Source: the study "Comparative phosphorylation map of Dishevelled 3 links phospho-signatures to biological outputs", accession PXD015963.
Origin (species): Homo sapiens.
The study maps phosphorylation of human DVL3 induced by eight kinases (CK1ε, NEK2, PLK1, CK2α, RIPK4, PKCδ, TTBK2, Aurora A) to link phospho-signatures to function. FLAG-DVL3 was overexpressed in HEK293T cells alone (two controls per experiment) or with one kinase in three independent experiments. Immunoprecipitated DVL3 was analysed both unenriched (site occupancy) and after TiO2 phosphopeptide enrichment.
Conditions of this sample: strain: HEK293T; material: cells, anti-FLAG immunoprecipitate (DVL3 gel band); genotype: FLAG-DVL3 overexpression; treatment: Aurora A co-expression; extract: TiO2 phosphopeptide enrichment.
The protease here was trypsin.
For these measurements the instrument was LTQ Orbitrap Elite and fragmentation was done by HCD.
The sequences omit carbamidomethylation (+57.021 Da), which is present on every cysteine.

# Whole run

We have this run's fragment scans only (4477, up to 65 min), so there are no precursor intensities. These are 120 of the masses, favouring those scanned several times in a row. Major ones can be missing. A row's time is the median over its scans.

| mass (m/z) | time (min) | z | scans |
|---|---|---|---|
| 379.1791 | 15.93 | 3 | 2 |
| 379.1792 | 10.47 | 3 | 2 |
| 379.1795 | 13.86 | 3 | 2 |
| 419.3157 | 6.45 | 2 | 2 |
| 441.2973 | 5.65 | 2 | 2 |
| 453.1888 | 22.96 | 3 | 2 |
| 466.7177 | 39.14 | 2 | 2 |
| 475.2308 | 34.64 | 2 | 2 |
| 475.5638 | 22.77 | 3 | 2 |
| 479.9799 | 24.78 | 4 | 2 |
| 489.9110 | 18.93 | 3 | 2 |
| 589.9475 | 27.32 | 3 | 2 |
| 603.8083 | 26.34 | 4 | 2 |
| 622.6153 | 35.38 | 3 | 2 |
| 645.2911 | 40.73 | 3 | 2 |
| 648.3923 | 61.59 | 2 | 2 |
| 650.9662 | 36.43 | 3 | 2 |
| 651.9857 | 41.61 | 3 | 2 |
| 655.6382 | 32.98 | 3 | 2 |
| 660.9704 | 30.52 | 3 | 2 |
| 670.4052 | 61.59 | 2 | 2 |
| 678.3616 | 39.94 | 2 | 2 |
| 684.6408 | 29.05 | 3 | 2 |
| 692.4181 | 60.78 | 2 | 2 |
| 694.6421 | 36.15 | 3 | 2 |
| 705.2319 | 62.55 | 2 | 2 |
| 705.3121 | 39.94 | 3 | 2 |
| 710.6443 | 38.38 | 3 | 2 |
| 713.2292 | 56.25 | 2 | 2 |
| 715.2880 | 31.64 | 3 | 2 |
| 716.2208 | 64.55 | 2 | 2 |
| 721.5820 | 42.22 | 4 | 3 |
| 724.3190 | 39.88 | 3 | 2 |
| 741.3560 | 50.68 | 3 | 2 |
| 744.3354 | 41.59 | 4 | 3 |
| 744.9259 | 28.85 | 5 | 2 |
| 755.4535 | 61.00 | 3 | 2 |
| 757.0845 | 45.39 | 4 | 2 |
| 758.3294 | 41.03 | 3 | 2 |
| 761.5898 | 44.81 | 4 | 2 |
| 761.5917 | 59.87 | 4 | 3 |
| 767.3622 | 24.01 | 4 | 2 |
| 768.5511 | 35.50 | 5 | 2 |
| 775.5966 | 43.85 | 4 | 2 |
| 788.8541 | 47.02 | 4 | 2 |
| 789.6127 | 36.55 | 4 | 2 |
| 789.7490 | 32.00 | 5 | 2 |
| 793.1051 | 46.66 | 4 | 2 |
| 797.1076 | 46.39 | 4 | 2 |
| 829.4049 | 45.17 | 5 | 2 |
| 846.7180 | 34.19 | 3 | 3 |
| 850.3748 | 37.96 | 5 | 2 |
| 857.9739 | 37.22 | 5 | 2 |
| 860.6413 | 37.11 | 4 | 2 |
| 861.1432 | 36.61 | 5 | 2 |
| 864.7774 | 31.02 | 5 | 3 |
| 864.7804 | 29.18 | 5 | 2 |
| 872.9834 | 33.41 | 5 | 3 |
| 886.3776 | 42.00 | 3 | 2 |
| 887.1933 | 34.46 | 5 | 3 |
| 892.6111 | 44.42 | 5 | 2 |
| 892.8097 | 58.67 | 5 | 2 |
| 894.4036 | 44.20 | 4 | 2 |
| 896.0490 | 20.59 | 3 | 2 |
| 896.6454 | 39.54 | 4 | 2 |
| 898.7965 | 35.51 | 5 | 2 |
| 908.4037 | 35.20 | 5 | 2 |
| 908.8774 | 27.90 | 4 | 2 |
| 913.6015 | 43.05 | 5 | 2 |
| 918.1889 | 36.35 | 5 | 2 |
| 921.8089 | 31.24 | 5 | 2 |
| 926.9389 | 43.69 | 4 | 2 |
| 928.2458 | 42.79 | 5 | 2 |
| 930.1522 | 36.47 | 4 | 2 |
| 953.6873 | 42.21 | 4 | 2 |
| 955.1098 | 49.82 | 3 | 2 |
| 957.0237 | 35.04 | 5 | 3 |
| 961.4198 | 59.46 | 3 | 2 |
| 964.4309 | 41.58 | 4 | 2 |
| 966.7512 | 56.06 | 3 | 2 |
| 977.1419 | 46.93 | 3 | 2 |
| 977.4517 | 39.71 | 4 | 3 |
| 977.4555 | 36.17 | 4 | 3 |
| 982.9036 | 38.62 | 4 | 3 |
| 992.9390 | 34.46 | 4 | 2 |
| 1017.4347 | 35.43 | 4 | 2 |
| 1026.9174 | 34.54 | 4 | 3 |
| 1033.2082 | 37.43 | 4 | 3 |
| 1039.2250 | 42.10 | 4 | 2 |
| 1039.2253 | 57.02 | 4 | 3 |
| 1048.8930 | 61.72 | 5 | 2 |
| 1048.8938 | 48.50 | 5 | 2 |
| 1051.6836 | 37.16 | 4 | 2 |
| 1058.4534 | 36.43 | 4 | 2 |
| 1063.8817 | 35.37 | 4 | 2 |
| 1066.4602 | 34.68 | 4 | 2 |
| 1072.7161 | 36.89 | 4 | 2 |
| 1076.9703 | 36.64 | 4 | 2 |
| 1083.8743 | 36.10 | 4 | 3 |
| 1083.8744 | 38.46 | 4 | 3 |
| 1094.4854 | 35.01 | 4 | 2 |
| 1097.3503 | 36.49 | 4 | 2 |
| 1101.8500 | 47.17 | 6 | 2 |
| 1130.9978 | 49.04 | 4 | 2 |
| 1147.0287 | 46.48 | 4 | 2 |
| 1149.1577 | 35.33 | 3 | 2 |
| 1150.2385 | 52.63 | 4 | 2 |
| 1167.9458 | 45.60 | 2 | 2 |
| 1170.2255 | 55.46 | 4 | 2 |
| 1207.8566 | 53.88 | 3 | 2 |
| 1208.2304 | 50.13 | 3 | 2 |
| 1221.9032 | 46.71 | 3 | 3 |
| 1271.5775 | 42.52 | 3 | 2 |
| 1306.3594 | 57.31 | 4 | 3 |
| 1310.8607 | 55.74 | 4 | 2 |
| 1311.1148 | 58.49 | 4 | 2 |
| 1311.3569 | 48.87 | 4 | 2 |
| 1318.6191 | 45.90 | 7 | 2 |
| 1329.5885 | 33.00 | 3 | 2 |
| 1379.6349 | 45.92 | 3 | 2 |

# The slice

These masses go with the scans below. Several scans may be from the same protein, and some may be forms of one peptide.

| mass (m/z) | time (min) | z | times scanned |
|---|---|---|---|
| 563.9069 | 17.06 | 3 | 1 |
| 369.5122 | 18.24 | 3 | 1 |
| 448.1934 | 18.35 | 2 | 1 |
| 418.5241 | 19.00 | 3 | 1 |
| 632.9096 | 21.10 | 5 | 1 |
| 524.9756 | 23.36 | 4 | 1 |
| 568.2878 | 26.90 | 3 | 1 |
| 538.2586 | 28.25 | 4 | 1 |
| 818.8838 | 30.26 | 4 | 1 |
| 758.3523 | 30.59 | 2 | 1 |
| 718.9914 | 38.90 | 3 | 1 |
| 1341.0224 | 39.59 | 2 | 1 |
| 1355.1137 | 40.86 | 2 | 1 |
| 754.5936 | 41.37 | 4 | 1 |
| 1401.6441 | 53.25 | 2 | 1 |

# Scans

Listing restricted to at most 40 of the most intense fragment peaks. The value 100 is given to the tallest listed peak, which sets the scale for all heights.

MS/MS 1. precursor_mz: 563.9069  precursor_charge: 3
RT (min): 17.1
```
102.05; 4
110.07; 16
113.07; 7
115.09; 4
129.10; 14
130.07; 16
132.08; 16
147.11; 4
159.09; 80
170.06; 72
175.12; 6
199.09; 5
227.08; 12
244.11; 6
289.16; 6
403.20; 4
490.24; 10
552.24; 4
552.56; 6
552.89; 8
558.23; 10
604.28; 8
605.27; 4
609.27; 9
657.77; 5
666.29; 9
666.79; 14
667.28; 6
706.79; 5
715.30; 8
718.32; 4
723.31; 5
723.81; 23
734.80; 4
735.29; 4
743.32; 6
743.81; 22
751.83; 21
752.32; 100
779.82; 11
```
Top hit: WGNN(+0.98)NRDNNNSNNR (45%); alternatively WGN(+0.98)NNRDNNNSNNR (30%); alternatively WGNNN(+0.98)RDNNNSNNR (10%); alternatively WGNNNRDN(+0.98)NNSNNR (5%)
Interpreted peaks, taking the likeliest candidate:
175.12: y1+
289.16: y2+
403.20: y3+
490.24: y4+
604.28: y5+
718.32: y6+
609.27: y10++
666.79: y11++
723.81: y12++
752.32: y13++
244.11: b2+
743.32: b6+
715.30: y12-NH3++
743.81: y13-NH3++
558.23: prec-NH3+++
159.09: imm. W

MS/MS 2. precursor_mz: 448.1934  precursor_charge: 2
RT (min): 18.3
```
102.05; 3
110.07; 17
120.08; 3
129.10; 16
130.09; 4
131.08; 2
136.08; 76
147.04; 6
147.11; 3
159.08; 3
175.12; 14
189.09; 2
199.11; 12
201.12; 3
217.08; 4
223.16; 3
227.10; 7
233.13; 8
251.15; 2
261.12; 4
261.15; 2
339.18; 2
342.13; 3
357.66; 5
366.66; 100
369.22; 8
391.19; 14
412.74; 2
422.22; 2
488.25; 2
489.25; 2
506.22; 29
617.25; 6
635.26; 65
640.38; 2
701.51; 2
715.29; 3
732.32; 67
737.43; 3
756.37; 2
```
Top hit: YPEDSER (99%)
Interpreted peaks:
175.12: y1+
391.19: y3+
506.22: y4+
635.26: y5+
732.32: y6+
366.66: y6++
261.12: b2+
617.25: y5-H2O+
715.29: y6-NH3+
357.66: y6-H2O++
233.13: a2+
189.09: int SE-CO
199.11: int PE-CO
217.08: int SE
227.10: int PE
342.13: int PED
102.05: imm. E
136.08: imm. Y

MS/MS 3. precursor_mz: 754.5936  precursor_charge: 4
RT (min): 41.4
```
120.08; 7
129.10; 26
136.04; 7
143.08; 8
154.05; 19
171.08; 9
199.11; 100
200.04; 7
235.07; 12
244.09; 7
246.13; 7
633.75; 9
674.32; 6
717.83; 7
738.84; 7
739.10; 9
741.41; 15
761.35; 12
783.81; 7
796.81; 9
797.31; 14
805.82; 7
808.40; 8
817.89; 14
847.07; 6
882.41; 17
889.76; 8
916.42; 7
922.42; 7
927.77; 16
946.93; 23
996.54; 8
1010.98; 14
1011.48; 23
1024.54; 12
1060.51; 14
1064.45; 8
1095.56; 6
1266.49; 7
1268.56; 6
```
Top hit: SM(+15.99)DQDFGVVKEEISDDNARLPCFNGR (90%)
Interpreted peaks:
717.83: y12++
761.35: y13++
817.89: y14++
882.41: y15++
946.93: y16++
1010.98: y17++
674.32: y17+++
1060.51: y18++
808.40: y21+++
927.77: y24+++
235.07: b2+
171.08: b2-CH4SO+
738.84: b13-H2O++
120.08: imm. F
1011.48: y17++ isotope

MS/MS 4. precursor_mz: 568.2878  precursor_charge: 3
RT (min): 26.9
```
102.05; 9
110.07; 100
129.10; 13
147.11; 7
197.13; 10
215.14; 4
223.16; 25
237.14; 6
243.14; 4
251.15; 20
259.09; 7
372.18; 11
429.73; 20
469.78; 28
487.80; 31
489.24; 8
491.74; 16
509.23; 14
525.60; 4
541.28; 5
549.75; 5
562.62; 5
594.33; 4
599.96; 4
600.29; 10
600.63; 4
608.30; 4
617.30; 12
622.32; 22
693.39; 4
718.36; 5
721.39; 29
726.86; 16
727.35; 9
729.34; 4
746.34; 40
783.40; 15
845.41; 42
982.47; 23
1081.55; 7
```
Top hit: HLEEIVHVEQGREQ (99%)
Interpreted peaks:
489.24: y4+
617.30: y5+
746.34: y6+
845.41: y7+
982.47: y8+
491.74: y8++
1081.55: y9+
726.86: y12++
783.40: y13++
251.15: b2+
509.23: b4+
622.32: b5+
721.39: b6+
429.73: b7++
259.09: y2-NH3+
223.16: a2+
594.33: a5+
693.39: a6+
215.14: int LE-CO
237.14: int VH
243.14: int LE
372.18: int LEE
102.05: imm. E
110.07: imm. H

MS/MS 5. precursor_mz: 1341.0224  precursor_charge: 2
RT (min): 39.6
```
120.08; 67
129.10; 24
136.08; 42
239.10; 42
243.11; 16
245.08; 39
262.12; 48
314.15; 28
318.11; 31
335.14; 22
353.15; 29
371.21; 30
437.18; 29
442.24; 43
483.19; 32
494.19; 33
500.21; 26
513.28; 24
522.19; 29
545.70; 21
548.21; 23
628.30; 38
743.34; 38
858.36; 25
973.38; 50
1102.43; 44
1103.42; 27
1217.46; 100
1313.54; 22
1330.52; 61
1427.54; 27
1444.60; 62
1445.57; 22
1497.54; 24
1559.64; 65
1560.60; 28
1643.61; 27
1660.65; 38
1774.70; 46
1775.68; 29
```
Top hit: KNQAADDDDEDLNDTNYDEFNGY (99%)
Interpreted peaks:
239.10: y2+
353.15: y3+
500.21: y4+
371.21: b3+
442.24: b4+
513.28: b5+
628.30: b6+
743.34: b7+
858.36: b8+
973.38: b9+
1102.43: b10+
1217.46: b11+
1330.52: b12+
1444.60: b13+
1660.65: b15+
1774.70: b16+
335.14: y3-H2O+
483.19: y4-NH3+
1427.54: b13-NH3+
1643.61: b15-NH3+
243.11: int NQ
245.08: int DE
262.12: int FN
314.15: int NQA
494.19: int DTNY
522.19: int NYDE
120.08: imm. F
136.08: imm. Y

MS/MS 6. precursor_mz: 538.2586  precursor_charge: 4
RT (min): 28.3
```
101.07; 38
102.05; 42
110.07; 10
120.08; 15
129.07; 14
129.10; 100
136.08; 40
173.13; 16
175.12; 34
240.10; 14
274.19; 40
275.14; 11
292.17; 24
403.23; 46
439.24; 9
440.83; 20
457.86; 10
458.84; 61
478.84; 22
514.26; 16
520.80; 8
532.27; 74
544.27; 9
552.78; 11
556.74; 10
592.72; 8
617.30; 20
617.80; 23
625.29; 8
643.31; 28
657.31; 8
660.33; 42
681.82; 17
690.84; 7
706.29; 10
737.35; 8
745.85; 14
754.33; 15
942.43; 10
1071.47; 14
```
Top hit: YKFELQHGTEEQQEEVR (98%)
Interpreted peaks:
175.12: y1+
274.19: y2+
403.23: y3+
532.27: y4+
660.33: y5+
292.17: b2+
439.24: b3+
552.78: b9++
617.30: b10++
681.82: b11++
745.85: b12++
514.26: y4-H2O+
643.31: y5-NH3+
275.14: b2-NH3+
101.07: imm. Q
102.05: imm. E
110.07: imm. H
120.08: imm. F
136.08: imm. Y
617.80: b10++ isotope

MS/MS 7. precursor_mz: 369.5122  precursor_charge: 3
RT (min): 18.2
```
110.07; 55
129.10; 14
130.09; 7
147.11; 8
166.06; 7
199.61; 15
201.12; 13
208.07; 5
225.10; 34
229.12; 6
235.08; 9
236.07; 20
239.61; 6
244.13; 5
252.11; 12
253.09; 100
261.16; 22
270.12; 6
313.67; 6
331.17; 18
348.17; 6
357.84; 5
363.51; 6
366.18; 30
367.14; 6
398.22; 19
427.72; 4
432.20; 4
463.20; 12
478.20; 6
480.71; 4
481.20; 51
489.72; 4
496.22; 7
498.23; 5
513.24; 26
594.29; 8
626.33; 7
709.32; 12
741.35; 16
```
Top hit: DHLDIDHNK (99%)
Interpreted peaks:
147.11: y1+
261.16: y2+
398.22: y3+
199.61: y3++
513.24: y4+
626.33: y5+
313.67: y5++
741.35: y6+
427.72: y7++
331.17: y8+++
253.09: b2+
366.18: b3+
481.20: b4+
594.29: b5+
709.32: b6+
480.71: b8++
129.10: y1-H2O+
130.09: y1-NH3+
244.13: y2-NH3+
496.22: y4-NH3+
235.08: b2-H2O+
348.17: b3-H2O+
463.20: b4-H2O+
225.10: a2+
363.51: prec-H2O+++
201.12: int LD-CO
229.12: int LD
252.11: int HN
367.14: int DHN
110.07: imm. H

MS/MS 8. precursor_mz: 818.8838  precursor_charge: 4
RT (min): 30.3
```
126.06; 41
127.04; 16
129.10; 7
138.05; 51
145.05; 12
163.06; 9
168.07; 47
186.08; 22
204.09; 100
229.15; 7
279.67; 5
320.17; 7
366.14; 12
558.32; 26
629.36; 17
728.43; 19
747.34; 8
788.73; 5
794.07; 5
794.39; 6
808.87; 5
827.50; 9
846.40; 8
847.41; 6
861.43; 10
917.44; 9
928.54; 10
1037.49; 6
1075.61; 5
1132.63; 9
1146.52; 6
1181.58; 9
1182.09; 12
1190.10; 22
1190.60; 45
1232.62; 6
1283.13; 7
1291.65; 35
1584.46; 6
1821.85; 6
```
Top hit: YRPENSVAN(+892.32)DTGFTVVAPGKEK selected as M+1 (90%)
Interpreted peaks:
558.32: y5+
279.67: y5++
629.36: y6+
728.43: y7+
827.50: y8+
928.54: y9+
1075.61: y10+
1132.63: y11+
320.17: b2+
747.34: b6+
846.40: b7+
917.44: b8+
1146.52: b10+
1821.85: b17+
129.10: y1-H2O+
138.05: HexNAc fragment
168.07: HexNAc-2H2O
186.08: HexNAc-H2O
204.09: HexNAc
366.14: HexHexNAc
861.43: Y1+++
1190.10: Y0++
1291.65: Y1++
1190.60: Y0++ isotope

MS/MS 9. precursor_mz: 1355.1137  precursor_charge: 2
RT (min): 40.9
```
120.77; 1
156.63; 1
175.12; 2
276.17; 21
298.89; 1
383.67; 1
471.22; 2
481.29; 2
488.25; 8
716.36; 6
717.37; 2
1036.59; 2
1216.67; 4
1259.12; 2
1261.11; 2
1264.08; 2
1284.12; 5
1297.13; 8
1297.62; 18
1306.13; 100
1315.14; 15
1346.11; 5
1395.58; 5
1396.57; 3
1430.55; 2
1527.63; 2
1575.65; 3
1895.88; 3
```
Top hit: LGPGRPLPTFPT(+79.97)SECTSDVEPDTR (60%); alternatively LGPGRPLPTFPTS(+79.97)ECTSDVEPDTR (10%); alternatively LGPGRPLPTFPTSECTS(+79.97)DVEPDTR (10%); alternatively LGPGRPLPTFPTSECT(+79.97)SDVEPDTR (5%)
Interpreted peaks, taking the likeliest candidate:
175.12: y1+
276.17: y2+
488.25: y4+
716.36: y6+
1395.58: y12+
481.29: b5+
1036.59: b10+
471.22: y4-NH3+
1575.65: y14-H3PO4+
1306.13: prec-H3PO4++
1346.11: prec-H2O++

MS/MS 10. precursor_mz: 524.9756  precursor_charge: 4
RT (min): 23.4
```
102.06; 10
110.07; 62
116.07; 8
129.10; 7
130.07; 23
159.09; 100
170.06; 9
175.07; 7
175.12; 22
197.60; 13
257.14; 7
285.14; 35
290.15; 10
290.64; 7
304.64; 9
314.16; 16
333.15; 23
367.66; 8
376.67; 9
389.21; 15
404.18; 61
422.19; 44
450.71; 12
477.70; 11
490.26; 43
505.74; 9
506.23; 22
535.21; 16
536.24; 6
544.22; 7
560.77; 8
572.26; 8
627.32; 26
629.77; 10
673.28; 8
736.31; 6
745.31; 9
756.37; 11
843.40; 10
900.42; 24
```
Top hit: HFHWGSSDDQGSEHTVDR (99%)
Interpreted peaks:
175.12: y1+
290.15: y2+
389.21: y3+
490.26: y4+
627.32: y5+
314.16: y5++
756.37: y6+
843.40: y7+
900.42: y8+
450.71: y8++
572.26: y10++
629.77: y11++
673.28: y12++
745.31: y14++
285.14: b2+
422.19: b3+
304.64: b4++
333.15: b5++
376.67: b6++
477.70: b8++
535.21: b9++
505.74: y9-H2O++
506.23: y9-NH3++
736.31: y14-H2O++
404.18: b3-H2O+
367.66: b6-H2O++
257.14: a2+
175.07: int SS
102.06: imm. E
110.07: imm. H
159.09: imm. W

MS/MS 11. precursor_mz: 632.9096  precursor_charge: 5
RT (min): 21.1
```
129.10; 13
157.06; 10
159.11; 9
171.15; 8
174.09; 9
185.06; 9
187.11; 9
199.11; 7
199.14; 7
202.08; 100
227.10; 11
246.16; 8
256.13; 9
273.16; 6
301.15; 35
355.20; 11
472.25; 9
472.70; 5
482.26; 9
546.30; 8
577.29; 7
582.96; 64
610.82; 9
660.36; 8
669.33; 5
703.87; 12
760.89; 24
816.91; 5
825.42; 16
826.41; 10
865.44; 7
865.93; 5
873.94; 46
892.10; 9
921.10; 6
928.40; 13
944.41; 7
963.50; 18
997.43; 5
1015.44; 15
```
Top hit: SNVVSPTKNEDN(+0.98)GAPENSVEKPHEKPEAR (65%); alternatively SNVVSPTKN(+0.98)EDNGAPENSVEKPHEKPEAR (15%); alternatively anything else (20%)
Interpreted peaks, taking the likeliest candidate:
246.16: y2+
472.25: y4+
963.50: y8+
482.26: y8++
546.30: y9++
610.82: y10++
660.36: y11++
703.87: y12++
760.89: y13++
825.42: y14++
873.94: y15++
582.96: y15+++
892.10: y24+++
921.10: y25+++
202.08: b2+
301.15: b3+
865.44: y15-NH3++
185.06: b2-NH3+
174.09: a2+
273.16: a3+
159.11: int VS-CO
171.15: int VV-CO
187.11: int VS
199.11: int PT
199.14: int VV
227.10: int PE
355.20: int EKP

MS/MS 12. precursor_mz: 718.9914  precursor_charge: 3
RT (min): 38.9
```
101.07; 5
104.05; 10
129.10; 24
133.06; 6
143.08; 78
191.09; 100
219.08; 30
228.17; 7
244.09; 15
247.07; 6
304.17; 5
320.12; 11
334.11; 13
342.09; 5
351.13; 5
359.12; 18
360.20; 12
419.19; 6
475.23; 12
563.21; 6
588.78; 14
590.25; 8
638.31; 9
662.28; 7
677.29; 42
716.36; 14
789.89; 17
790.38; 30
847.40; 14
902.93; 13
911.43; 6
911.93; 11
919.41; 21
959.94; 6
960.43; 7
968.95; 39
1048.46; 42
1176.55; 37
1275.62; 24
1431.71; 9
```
Top hit: SMDQDFGVVKEEISDDNAR (99%)
Interpreted peaks:
360.20: y3+
475.23: y4+
590.25: y5+
677.29: y6+
919.41: y8+
1048.46: y9+
1176.55: y10+
588.78: y10++
1275.62: y11+
638.31: y11++
1431.71: y13+
716.36: y13++
789.89: y14++
847.40: y15++
911.43: y16++
968.95: y17++
219.08: b2+
334.11: b3+
902.93: y16-NH3++
959.94: y17-H2O++
960.43: y17-NH3++
191.09: a2+
228.17: int VK
244.09: int DQ
247.07: int MD
304.17: int FGV
320.12: int DFG
359.12: int DQD
419.19: int DFGV
101.07: imm. Q
104.05: imm. M
911.93: y16++ isotope

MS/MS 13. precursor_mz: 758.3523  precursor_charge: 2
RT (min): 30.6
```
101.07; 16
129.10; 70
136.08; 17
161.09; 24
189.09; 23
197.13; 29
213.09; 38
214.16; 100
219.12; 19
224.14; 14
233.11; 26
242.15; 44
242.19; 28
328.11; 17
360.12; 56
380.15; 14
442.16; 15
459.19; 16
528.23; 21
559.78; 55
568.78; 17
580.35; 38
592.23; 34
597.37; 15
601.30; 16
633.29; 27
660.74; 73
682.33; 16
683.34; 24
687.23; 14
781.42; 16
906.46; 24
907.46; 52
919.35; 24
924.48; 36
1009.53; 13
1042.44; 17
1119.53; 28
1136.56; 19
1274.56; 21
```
Top hit: QILKNPDDPDM(+15.99)VD (80%); alternatively anything else (20%)
Interpreted peaks:
233.11: y2+
380.15: y3+
592.23: y5+
919.35: y8+
1274.56: y11+
242.15: b2+
597.37: b5+
924.48: b8+
1136.56: b10+
568.78: b10++
528.23: y5-CH4SO+
224.14: b2-H2O+
580.35: b5-NH3+
906.46: b8-H2O+
907.46: b8-NH3+
1119.53: b10-NH3+
559.78: b10-H2O++
633.29: b11-H2O++
101.07: a1+
214.16: a2+
213.09: int PD
242.19: int LK
328.11: int PDD
360.12: int PDM(+15.99)
442.16: int NPDD
459.19: int PDM(+15.99)V
687.23: int PDDPDM(+15.99)

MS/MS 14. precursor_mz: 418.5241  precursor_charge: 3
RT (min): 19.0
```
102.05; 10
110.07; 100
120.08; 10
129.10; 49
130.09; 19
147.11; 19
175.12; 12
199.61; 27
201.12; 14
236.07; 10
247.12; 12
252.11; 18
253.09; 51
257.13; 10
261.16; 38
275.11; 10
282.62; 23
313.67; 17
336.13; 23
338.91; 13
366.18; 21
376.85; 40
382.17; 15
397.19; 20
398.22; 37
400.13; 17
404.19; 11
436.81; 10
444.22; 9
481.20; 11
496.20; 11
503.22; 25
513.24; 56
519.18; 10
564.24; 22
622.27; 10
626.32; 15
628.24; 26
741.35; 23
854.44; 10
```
Relative to scan 7, this peptide measures about 147.04 Da heavier. Recurring here: that scan's y1+, y2+, y3+, y3++, y4+, y5+, y5++ and y6+. Moved by the same mass: scan 7's b2+ to 400.13 (b3+ here), b4+ to 628.24 (b5+ here).
Top hit: M(+15.99)DHLDIDHNK (95%)
Interpreted peaks:
147.11: y1+
261.16: y2+
398.22: y3+
199.61: y3++
513.24: y4+
257.13: y4++
626.32: y5+
313.67: y5++
741.35: y6+
854.44: y7+
400.13: b3+
628.24: b5+
129.10: y1-H2O+
130.09: y1-NH3+
336.13: b3-CH4SO+
564.24: b5-CH4SO+
397.19: prec-CH4SO+++
252.11: int HN
253.09: int DH
366.18: int DHL
481.20: int DHLD
110.07: imm. H

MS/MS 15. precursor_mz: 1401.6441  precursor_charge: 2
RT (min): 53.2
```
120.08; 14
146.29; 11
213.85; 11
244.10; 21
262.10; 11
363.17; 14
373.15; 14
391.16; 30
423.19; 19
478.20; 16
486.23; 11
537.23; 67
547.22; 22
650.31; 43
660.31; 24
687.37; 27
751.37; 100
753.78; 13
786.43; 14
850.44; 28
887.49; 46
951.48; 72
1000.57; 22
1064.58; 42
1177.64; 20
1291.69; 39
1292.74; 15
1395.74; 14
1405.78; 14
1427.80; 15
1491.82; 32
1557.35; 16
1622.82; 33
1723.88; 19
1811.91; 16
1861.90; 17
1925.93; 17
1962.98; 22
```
Top hit: TSSFS(+79.97)SVTDSTMSLNIITVTLNM(+15.99)EK (20%); alternatively TSS(+79.97)FSSVTDSTMSLNIITVTLNM(+15.99)EK (20%); alternatively TSSFSS(+79.97)VTDSTMSLNIITVTLNM(+15.99)EK (20%); alternatively TS(+79.97)SFSSVTDSTMSLNIITVTLNM(+15.99)EK (15%); alternatively anything else (25%)
Interpreted peaks, taking the likeliest candidate:
537.23: y4+
650.31: y5+
751.37: y6+
850.44: y7+
951.48: y8+
1064.58: y9+
1177.64: y10+
1291.69: y11+
1491.82: y13+
1622.82: y14+
1723.88: y15+
1925.93: y17+
423.19: b4+
786.43: y7-CH4SO+
1000.57: y9-CH4SO+
120.08: imm. F

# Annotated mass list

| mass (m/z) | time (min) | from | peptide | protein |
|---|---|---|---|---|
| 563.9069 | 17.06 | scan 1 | WGNN(+0.98)NRDNNNSNNR (site uncertain) | HNRNPUL1 |
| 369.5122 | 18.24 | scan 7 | DHLDIDHNK | FLG, a contaminant |
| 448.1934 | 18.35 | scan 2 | YPEDSER | FLG, a contaminant |
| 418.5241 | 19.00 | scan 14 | M(+15.99)DHLDIDHNK | FLG, a contaminant |
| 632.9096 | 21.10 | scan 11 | SNVVSPTKNEDN(+0.98)GAPENSVEKPHEKPEAR (uncertain) | LARP4, if the peptide is right |
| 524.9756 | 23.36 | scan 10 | HFHWGSSDDQGSEHTVDR | CA2 of Bos taurus, a contaminant |
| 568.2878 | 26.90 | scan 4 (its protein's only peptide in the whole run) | HLEEIVHVEQGREQ | AMPD2 (rests on one peptide) |
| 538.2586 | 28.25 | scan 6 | YKFELQHGTEEQQEEVR | PRPF6 |
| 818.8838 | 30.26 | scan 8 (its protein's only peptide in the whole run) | YRPENSVAN(+892.32)DTGFTVVAPGKEK selected as M+1 | CTSV (rests on one peptide) |
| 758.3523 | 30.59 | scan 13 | QILKNPDDPDM(+15.99)VD (uncertain) | FLG, a contaminant, if the peptide is right |
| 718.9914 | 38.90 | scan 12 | SMDQDFGVVKEEISDDNAR | DVL2 |
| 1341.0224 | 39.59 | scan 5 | KNQAADDDDEDLNDTNYDEFNGY | PRPF6 |
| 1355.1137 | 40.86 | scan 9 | LGPGRPLPTFPT(+79.97)SECTSDVEPDTR (site uncertain) | DDX54 |
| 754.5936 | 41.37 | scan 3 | SM(+15.99)DQDFGVVKEEISDDNARLPCFNGR | DVL2 |
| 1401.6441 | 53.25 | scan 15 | TSSFS(+79.97)SVTDSTMSLNIITVTLNM(+15.99)EK (only a guess) | DVL2, if the peptide is right |

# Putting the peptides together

- Scans 2, 7 and 14: 3 peptides of Filaggrin (FLG, P20930), a common contaminant. These scans cover residues 58-67 and 3872-3878 of its 4061 residues. Scan 13 may belong here too.
- Scans 3 and 12: 2 peptides of Segment polarity protein dishevelled homolog DVL-2 (DVL2, O14641). These scans cover residues 59-84 of its 736 residues. Scan 15 may belong here too.
- Scans 5 and 6: 2 peptides of Pre-mRNA-processing factor 6 (PRPF6, O94906). These scans cover residues 62-84 and 882-898 of its 941 residues.